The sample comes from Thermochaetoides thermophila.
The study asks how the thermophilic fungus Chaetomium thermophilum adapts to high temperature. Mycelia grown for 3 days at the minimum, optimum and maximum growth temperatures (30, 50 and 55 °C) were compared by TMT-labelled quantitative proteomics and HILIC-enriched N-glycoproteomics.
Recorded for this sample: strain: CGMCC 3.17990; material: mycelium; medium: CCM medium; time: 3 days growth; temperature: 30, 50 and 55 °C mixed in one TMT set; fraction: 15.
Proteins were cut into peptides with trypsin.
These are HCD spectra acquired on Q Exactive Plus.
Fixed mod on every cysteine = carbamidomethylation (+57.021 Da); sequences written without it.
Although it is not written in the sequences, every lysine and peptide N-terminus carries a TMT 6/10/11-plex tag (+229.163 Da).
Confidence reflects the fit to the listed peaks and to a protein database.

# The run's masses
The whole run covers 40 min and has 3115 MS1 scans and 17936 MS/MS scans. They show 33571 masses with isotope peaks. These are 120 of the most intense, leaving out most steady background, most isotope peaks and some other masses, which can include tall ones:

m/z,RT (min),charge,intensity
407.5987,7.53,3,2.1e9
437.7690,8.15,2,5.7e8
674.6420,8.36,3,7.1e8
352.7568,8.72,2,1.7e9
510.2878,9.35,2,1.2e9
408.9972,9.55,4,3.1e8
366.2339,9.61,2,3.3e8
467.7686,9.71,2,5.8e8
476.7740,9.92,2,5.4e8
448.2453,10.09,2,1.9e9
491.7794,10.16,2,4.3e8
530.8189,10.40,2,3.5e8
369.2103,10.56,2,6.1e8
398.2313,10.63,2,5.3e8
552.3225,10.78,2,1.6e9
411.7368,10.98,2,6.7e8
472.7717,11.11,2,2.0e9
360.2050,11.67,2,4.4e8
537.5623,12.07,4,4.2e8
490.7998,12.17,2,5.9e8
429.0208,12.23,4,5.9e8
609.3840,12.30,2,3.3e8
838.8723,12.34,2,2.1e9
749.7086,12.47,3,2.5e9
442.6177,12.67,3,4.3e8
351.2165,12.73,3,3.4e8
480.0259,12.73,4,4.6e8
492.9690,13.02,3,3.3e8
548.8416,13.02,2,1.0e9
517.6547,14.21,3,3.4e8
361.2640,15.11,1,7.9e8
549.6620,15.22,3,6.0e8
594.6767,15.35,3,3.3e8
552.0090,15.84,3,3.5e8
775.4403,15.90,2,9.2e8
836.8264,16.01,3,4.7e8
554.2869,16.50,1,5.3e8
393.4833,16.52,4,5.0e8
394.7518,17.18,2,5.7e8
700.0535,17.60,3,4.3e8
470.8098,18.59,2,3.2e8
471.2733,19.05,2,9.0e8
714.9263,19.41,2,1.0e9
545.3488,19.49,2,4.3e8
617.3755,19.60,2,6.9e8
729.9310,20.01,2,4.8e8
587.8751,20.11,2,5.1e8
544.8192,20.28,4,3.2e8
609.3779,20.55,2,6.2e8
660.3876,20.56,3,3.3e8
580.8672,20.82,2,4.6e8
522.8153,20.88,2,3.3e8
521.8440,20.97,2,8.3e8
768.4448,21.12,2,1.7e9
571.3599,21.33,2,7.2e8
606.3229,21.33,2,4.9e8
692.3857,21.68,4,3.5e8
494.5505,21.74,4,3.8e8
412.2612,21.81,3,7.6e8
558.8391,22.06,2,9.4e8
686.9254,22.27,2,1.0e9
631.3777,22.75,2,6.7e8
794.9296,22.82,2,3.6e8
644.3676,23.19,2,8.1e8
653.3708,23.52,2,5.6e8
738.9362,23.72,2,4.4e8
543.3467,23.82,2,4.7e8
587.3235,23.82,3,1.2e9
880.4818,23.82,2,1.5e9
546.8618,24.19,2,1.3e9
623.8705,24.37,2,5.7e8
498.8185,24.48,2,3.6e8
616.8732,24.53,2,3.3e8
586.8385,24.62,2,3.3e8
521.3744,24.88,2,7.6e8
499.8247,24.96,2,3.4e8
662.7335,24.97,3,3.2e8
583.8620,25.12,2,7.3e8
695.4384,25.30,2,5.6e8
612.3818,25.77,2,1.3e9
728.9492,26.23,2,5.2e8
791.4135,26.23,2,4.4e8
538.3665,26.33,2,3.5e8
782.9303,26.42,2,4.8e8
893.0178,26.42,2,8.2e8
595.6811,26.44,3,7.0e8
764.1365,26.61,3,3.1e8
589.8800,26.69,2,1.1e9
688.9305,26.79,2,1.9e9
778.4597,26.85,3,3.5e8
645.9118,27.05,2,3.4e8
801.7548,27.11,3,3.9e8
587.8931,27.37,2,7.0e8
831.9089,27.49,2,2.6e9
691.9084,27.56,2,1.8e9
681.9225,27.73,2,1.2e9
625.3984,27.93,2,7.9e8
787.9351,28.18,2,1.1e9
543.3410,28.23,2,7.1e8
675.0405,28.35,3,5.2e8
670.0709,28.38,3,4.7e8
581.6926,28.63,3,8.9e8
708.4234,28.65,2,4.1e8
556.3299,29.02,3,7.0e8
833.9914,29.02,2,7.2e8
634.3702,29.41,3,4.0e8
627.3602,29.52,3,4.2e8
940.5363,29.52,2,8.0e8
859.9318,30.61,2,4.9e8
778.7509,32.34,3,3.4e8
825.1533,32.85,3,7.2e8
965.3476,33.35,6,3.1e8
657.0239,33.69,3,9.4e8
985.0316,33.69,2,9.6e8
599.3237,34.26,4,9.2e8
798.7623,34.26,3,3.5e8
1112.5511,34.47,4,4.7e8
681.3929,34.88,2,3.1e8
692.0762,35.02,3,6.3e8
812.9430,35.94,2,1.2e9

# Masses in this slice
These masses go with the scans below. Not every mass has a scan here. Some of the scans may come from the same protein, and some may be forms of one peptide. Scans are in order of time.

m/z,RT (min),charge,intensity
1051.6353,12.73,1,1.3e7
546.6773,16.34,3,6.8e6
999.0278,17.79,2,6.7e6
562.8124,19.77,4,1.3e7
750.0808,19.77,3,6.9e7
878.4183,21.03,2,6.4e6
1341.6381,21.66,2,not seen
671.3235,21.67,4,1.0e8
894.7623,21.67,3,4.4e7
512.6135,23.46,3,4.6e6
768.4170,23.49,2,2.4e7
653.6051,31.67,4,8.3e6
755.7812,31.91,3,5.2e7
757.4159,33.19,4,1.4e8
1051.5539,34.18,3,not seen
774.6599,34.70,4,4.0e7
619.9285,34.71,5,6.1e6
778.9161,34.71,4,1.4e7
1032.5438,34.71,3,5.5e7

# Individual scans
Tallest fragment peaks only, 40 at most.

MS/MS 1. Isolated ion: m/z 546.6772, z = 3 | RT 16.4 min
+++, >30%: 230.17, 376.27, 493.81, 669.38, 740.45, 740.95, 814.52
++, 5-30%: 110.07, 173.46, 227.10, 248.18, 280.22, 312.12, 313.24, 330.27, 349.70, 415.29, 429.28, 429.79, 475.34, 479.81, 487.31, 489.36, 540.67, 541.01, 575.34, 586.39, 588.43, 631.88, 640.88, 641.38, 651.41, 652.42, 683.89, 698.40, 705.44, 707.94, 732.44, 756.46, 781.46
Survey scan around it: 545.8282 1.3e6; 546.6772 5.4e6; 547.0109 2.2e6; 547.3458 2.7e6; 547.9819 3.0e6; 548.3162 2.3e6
Sequences that fit:
1. KNGVEYLK (confidence 99%)
Interpreted peaks: intact tag at 230.17; y1 at 376.27; b5^2+ at 493.81; b6^2+ at 575.34; y3 at 652.42; precursor-NH3^3+ at 541.01; y4 at 781.46; b7^2+ at 631.88; y2 at 489.36; b4^2+ isotope at 429.79; b4^2+ at 429.28; precursor-H2O^3+ at 540.67

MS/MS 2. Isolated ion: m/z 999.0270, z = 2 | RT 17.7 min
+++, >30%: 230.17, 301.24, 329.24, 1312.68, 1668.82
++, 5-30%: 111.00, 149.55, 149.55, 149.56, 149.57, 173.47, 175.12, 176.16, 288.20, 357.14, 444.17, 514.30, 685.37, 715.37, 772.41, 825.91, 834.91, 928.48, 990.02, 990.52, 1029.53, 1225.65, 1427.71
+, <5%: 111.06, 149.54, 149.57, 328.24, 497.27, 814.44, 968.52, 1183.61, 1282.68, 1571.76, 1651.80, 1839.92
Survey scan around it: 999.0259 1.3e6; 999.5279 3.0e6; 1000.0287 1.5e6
Sequences that fit:
1. VPGSN[+0.9840]SPVTNVNSPEIR (confidence 99%)
Interpreted peaks: b1 at 329.24; y16 at 1668.82; a1 at 301.24; intact tag at 230.17; y12 at 1312.68; y16^2+ at 834.91; y11 at 1225.65; b5 at 685.37; y2 at 288.20; precursor-NH3^2+ at 990.52; y9 at 1029.53; y4 at 514.30; y1 at 175.12; y6 at 715.37; precursor-H2O^2+ at 990.02; b6 at 772.41; y8 at 928.48; internal-PGSN[+0.9840] at 357.14; y13 at 1427.71; y16-H2O^2+ at 825.91; internal-PGSN[+0.9840]S at 444.17; b8 at 968.52; y4-NH3 at 497.27; b11 at 1282.68; y16-NH3 at 1651.80; y7 at 814.44; y15 at 1571.76; b10 at 1183.61

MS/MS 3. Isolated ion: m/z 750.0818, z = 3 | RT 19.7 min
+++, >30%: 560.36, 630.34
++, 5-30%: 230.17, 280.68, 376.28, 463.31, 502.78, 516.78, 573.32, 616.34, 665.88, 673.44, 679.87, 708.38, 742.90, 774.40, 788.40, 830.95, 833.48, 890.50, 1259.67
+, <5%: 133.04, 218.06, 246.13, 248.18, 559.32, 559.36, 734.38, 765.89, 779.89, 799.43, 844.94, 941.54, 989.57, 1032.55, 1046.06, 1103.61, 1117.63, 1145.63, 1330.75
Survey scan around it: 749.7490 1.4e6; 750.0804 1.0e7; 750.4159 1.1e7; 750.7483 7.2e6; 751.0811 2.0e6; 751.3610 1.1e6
Sequences that fit:
1. RGTLGGTCLNVGCIPSK (confidence 99%)
Interpreted peaks: y3 at 560.36; b10^2+ at 630.34; y6 at 890.50; b13^2+ at 788.40; b11^2+ at 679.87; b12^2+ at 708.38; b8^2+ at 516.78; b9^2+ at 573.32; y4 at 673.44; y2 at 463.31; y1 at 376.28; y3^2+ at 280.68; y5 at 833.48; b10 at 1259.67; intact tag at 230.17; b14^2+ at 844.94; y7 at 989.57; b13-NH3^2+ at 779.89; a9 at 1117.63; internal-GC at 218.06; b9 at 1145.63; y8 at 1103.61; imm C(cam) at 133.04; b8 at 1032.55

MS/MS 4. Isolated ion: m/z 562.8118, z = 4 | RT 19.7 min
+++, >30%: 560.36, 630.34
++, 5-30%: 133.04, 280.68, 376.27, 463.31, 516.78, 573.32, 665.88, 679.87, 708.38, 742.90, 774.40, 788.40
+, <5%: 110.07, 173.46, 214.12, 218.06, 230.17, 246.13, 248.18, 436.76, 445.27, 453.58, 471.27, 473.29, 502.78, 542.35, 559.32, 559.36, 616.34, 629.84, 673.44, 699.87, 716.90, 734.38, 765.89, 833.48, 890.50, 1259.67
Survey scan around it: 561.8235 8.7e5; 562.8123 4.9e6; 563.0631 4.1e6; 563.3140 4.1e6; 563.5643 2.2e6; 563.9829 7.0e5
Same neutral mass as scan 3, at another charge and at about the same time. The peaks in common include that scan's b13^2+, y1, y2, y3, y3^2+, y4, y5 and y6.
Sequences that fit:
1. RGTLGGTCLNVGCIPSK (confidence 99%)
Interpreted peaks: y3 at 560.36; b10^2+ at 630.34; b12^2+ at 708.38; b8^2+ at 516.78; y2 at 463.31; y3^2+ at 280.68; b13^2+ at 788.40; b9^2+ at 573.32; b11^2+ at 679.87; y1 at 376.27; imm C(cam) at 133.04; y4 at 673.44; intact tag at 230.17; b7^2+ at 436.76; y6 at 890.50; y3-H2O at 542.35; internal-GC at 218.06; b12-NH3^2+ at 699.87; b10 at 1259.67; y5 at 833.48; internal-NV at 214.12

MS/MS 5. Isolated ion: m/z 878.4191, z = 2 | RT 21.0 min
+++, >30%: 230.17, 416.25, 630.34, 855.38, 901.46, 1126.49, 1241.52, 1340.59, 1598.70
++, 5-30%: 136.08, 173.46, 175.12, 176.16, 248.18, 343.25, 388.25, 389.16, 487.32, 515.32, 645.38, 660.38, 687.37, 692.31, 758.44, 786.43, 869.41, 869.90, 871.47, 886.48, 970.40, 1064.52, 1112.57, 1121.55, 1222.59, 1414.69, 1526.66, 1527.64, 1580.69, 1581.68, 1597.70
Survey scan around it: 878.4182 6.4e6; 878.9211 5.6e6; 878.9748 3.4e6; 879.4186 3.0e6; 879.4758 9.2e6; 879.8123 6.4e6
Sequences that fit:
1. WVDGVDYGTQCAR (confidence 99%)
Interpreted peaks: y7 at 855.38; y10 at 1126.49; intact tag at 230.17; b3 at 630.34; b6 at 901.46; b1 at 416.25; y11 at 1241.52; y12 at 1340.59; y1 at 175.12; b2 at 515.32; b5 at 786.43; a1 at 388.25; y8 at 970.40; precursor-H2O^2+ at 869.41; precursor-NH3^2+ at 869.90; b4 at 687.37; b8 at 1121.55; b7 at 1064.52; b9 at 1222.59; y6 at 692.31; a5 at 758.44; y3-NH3 at 389.16; a2 at 487.32; imm Y at 136.08

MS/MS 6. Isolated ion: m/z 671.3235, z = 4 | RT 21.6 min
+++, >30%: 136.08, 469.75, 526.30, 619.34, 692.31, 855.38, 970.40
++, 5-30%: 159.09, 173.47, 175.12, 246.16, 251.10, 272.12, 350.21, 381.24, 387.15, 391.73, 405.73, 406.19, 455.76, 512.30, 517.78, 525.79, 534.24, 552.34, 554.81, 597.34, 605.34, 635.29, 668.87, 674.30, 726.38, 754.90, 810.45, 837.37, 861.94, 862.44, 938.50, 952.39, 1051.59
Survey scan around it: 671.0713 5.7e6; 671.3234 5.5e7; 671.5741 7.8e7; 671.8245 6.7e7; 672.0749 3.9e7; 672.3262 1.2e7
Against scan 5, the neutral mass is about 926.44 Da heavier. Recurring here: that scan's y1, y6, y7 and y8.
Sequences that fit:
1. AHAMFQQLWVDGVDYGTQCAR (confidence 90%)
Interpreted peaks: y6 at 692.31; y8 at 970.40; imm Y at 136.08; y7 at 855.38; imm W at 159.09; y5 at 635.29; y4 at 534.24; y3 at 406.19; y8-H2O at 952.39; y6-H2O at 674.30; internal-VDG at 272.12; y1 at 175.12; y7-H2O at 837.37; y2 at 246.16

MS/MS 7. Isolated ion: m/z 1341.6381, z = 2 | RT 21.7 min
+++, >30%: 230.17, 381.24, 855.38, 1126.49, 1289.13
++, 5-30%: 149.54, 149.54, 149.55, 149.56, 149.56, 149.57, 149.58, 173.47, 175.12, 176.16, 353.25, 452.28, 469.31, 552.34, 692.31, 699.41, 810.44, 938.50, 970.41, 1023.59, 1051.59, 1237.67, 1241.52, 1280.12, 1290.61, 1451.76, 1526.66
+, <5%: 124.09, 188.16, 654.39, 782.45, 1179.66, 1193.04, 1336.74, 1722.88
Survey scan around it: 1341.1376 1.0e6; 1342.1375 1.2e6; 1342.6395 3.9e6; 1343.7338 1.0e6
The same neutral mass as scan 6, at another charge and at about the same time. The peaks in common include scan 6's y1, y6, y7 and y8.
Sequences that fit:
1. AHAMFQQLWVDGVDYGTQCAR (confidence 90%)
Interpreted peaks: y7 at 855.38; y10 at 1126.49; intact tag at 230.17; y1 at 175.12; y11 at 1241.52; y8 at 970.41; y6 at 692.31; y13 at 1526.66

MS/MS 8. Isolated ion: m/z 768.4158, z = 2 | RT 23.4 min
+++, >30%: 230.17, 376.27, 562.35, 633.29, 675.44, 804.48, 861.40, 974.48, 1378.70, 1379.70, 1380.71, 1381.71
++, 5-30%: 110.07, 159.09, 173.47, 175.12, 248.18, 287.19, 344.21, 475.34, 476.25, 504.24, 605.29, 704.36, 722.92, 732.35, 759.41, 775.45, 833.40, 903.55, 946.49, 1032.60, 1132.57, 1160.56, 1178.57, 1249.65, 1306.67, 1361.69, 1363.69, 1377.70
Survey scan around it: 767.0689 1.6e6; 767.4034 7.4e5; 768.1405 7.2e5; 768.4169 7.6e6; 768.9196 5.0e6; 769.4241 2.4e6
Sequences that fit:
1. GGCEVEIWK (confidence 99%)
Interpreted peaks: b6 at 861.40; intact tag at 230.17; b7 at 974.48; y2 at 562.35; y1 at 376.27; b4 at 633.29; y3 at 675.44; y4 at 804.48; b5 at 732.35; b8 at 1160.56; y5 at 903.55; precursor-H2O^2+ at 759.41; a4 at 605.29; a6 at 833.40; b1 at 287.19; a7 at 946.49; a5 at 704.36; y8 at 1249.65; b3 at 504.24; y6 at 1032.60; b2 at 344.21; imm W at 159.09; a3 at 476.25; a8 at 1132.57

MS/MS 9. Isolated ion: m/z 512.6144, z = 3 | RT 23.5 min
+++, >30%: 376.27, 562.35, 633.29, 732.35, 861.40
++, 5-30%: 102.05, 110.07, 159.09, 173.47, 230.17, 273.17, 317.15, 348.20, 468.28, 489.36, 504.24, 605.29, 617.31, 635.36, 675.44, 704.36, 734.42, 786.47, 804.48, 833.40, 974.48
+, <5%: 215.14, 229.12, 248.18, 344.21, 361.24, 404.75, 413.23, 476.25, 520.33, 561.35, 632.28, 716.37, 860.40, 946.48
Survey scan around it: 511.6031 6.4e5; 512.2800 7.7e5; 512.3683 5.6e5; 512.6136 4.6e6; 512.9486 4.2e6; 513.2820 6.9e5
The same neutral mass as scan 8, at another charge and at about the same time. The peaks in common include scan 8's b4, b5, b6, b7, y1, y2, y3 and y4.
Sequences that fit:
1. GGCEVEIWK (confidence 99%)
Interpreted peaks: y2 at 562.35; b4 at 633.29; b6 at 861.40; y1 at 376.27; b5 at 732.35; y3 at 675.44; b3 at 504.24; y4 at 804.48; imm W at 159.09; a4 at 605.29; y2-NH3^2+ at 273.17; intact tag at 230.17; a6 at 833.40; a5 at 704.36; b7 at 974.48; imm E at 102.05; y4-H2O at 786.47; b2 at 344.21; a7 at 946.48; a3 at 476.25; internal-EV at 229.12

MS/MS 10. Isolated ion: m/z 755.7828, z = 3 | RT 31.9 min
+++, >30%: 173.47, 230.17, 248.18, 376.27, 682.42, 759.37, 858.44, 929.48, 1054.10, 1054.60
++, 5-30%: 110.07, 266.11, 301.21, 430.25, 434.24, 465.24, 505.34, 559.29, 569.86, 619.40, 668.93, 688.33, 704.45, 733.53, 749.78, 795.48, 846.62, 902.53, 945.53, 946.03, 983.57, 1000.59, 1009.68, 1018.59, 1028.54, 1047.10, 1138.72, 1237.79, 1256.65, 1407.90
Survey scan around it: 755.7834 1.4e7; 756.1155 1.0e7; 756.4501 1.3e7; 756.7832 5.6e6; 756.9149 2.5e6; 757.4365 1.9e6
Sequences that fit:
1. AEEEAVAVVEYIKK (confidence 99%)
Interpreted peaks: b7 at 929.48; b5 at 759.37; intact tag at 230.17; b6 at 858.44; y1 at 376.27; y4 at 1009.68; b8 at 1028.54; y2 at 733.53; y5 at 1138.72; y4^2+ at 505.34; y6 at 1237.79; b4 at 688.33; b13^2+ isotope at 946.03; precursor-H2O^3+ at 749.78; y3 at 846.62; y6^2+ at 619.40; b2 at 430.25; b1 at 301.21; y7^2+ at 668.93; b10 at 1256.65; y5^2+ at 569.86; y8^2+ at 704.45; y8 at 1407.90; b13^2+ at 945.53; b3 at 559.29

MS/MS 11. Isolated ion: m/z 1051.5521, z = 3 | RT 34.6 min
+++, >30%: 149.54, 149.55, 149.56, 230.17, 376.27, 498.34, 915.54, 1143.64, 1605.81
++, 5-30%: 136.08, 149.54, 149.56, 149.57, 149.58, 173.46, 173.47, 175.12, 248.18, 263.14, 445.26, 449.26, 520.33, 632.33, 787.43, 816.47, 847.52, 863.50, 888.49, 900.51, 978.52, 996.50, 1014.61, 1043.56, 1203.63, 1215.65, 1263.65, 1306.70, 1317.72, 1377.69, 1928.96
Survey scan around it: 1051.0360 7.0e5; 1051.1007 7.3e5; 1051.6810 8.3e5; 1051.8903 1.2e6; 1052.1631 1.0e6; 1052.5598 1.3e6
Sequences that fit: unknown

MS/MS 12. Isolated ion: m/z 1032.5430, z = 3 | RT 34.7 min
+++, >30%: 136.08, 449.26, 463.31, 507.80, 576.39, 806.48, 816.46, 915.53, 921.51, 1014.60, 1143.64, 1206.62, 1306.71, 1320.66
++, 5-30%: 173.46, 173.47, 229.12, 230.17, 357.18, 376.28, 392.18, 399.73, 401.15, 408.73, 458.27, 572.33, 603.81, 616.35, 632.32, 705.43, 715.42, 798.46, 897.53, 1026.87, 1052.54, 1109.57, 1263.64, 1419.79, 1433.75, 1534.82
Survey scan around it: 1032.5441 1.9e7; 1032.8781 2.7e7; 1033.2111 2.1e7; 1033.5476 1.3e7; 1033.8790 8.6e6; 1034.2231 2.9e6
Sequences that fit:
1. LGSEVTVVEYLDQIGGPGMDTEISK (confidence 99%)
Interpreted peaks: b9 at 1143.64; y11 at 1320.66; b7 at 915.53; y2 at 463.31; b8 at 1014.60; y9 at 1206.62; y6 at 921.51; b6 at 816.46; y5 at 806.48; imm Y at 136.08; b10 at 1306.71; y3 at 576.39; b5 at 715.42; y10 at 1263.64; y9^2+ at 603.81; b12 at 1534.82; internal-EV at 229.12; y4 at 705.43; b6-H2O at 798.46; y1 at 376.28; b7-H2O at 897.53; internal-PGMD at 401.15; internal-VEY at 392.18; y12 at 1433.75; b11 at 1419.79; y7 at 1052.54; b4 at 616.35; intact tag at 230.17; y8 at 1109.57; internal-LDQ at 357.18; precursor-NH3^3+ at 1026.87; y10^2+ at 632.32

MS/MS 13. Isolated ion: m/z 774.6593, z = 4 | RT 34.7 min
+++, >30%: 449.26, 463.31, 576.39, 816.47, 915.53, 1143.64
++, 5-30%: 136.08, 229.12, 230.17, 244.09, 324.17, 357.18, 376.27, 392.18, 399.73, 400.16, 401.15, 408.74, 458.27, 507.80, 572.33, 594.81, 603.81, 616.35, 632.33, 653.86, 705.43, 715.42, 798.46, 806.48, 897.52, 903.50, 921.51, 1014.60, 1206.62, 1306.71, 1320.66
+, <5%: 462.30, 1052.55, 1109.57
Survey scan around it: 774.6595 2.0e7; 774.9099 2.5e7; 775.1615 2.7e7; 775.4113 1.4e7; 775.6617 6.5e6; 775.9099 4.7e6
The same neutral mass as scan 12, at another charge and at about the same time. The peaks in common include scan 12's y5, y6, y7, y8, y9, y9^2+, y10^2+ and y11.
Sequences that fit:
1. LGSEVTVVEYLDQIGGPGMDTEISK (confidence 99%)
Interpreted peaks: y2 at 463.31; y3 at 576.39; b7 at 915.53; b9 at 1143.64; b6 at 816.47; b8 at 1014.60; y1 at 376.27; y6 at 921.51; b6-H2O at 798.46; y4 at 705.43; imm Y at 136.08; y5 at 806.48; b5 at 715.42; internal-PGMD at 401.15; y9^2+ at 603.81; b4 at 616.35; b10 at 1306.71; internal-EV at 229.12; y11 at 1320.66; b7-H2O at 897.52; internal-DQ at 244.09; internal-VEY at 392.18; y9 at 1206.62; internal-LDQ at 357.18; intact tag at 230.17; y10^2+ at 632.33; y9-H2O^2+ at 594.81; y6-H2O at 903.50; y7 at 1052.55; y8 at 1109.57

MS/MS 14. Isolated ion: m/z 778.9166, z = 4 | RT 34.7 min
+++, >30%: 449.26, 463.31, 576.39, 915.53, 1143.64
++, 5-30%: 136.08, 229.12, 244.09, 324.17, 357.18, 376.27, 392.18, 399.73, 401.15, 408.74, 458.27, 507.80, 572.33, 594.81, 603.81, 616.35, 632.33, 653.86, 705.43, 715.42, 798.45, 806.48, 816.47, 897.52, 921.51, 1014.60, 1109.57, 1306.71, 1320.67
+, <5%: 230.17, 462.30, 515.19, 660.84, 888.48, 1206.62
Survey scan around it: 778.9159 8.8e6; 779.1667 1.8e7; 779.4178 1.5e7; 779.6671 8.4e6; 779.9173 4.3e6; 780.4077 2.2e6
Sequences that fit:
1. LGSEVTVVEYLDQIGGPGM[+15.9949]DTEISK via the M+1 peak (confidence 75%)
2. LGSEVTVVEYLDQIGGP[+15.9949]GMDTEISK via the M+1 peak (confidence 15%)
The site of the modification is ambiguous.
Interpreted peaks (best match): y2 at 463.31; y3 at 576.39; b7 at 915.53; b9 at 1143.64; b6 at 816.47; y1 at 376.27; b8 at 1014.60; y6 at 921.51; y4 at 705.43; b6-H2O at 798.45; imm Y at 136.08; y5 at 806.48; b5 at 715.42; b10 at 1306.71; b4 at 616.35; internal-EV at 229.12; internal-VEY at 392.18; internal-DQ at 244.09; b7-H2O at 897.52; internal-LDQ at 357.18; intact tag at 230.17

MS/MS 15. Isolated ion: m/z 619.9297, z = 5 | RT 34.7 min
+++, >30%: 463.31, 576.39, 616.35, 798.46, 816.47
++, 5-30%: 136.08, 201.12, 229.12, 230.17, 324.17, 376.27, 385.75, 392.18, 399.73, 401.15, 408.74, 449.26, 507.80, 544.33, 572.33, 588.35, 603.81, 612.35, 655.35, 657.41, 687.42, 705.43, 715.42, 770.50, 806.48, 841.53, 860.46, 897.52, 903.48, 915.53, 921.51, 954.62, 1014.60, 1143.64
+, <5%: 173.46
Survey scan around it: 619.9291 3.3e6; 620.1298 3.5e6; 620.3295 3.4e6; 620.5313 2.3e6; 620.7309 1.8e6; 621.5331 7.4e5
Same neutral mass as scan 13, in a different charge state and at about the same time. Shared peaks include that scan's b9, y1, y2, y3, y4, y5, y6 and y9^2+.
Sequences that fit:
1. LGSEVTVVEYLDQIGGPGMDTEISK (confidence 99%)
Interpreted peaks: y2 at 463.31; b4 at 616.35; y3 at 576.39; b6 at 816.47; b6-H2O at 798.46; b5 at 715.42; b7 at 915.53; y1 at 376.27; b9 at 1143.64; y6 at 921.51; y4 at 705.43; internal-PGMD at 401.15; imm Y at 136.08; y5 at 806.48; b8 at 1014.60; internal-VEY at 392.18; y9^2+ at 603.81; internal-EV at 229.12; y4-H2O at 687.42; intact tag at 230.17; b7-H2O at 897.52; internal-VT at 201.12

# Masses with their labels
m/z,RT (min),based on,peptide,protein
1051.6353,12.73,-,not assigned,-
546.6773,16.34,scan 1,KNGVEYLK,CTHT_0048590
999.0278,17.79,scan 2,VPGSN[+0.9840]SPVTNVNSPEIR,lytic cellulose monooxygenase (C4-dehydrogenating) (G0S408)
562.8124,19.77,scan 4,RGTLGGTCLNVGCIPSK,CTHT_0048590
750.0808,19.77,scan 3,RGTLGGTCLNVGCIPSK,CTHT_0048590
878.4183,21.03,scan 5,WVDGVDYGTQCAR,lytic cellulose monooxygenase (C4-dehydrogenating) (G0S408)
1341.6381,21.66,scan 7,AHAMFQQLWVDGVDYGTQCAR,lytic cellulose monooxygenase (C4-dehydrogenating) (G0S408)
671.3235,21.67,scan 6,AHAMFQQLWVDGVDYGTQCAR,lytic cellulose monooxygenase (C4-dehydrogenating) (G0S408)
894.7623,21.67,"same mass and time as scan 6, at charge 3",AHAMFQQLWVDGVDYGTQCAR,lytic cellulose monooxygenase (C4-dehydrogenating) (G0S408)
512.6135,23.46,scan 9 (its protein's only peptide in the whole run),GGCEVEIWK,Acyl-CoA desaturase (G0S862) (rests on one peptide)
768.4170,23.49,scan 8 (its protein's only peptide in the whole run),GGCEVEIWK,Acyl-CoA desaturase (G0S862) (rests on one peptide)
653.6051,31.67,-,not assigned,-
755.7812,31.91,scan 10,AEEEAVAVVEYIKK,CTHT_0048590
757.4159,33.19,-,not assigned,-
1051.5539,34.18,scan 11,not assigned,-
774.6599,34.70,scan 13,LGSEVTVVEYLDQIGGPGMDTEISK,CTHT_0048590
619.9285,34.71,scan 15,LGSEVTVVEYLDQIGGPGMDTEISK,CTHT_0048590
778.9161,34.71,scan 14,LGSEVTVVEYLDQIGGPGM[+15.9949]DTEISK via the M+1 peak (site uncertain),CTHT_0048590
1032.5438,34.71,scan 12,LGSEVTVVEYLDQIGGPGMDTEISK,CTHT_0048590

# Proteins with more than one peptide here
- Scans 1, 3, 4, 10, 12, 13, 14 and 15: 4 peptides of Dihydrolipoamide dehydrogenase (CTHT_0048590, G0SB20, Chaetomium thermophilum). These scans cover residues 71-87, 141-148, 232-256 and 362-375 of its 504 residues.
- Scans 2, 5, 6 and 7: 3 peptides of lytic cellulose monooxygenase (C4-dehydrogenating) (CTHT_0022130, G0S408, Chaetomium thermophilum). These scans cover residues 19-56 of its 322 residues.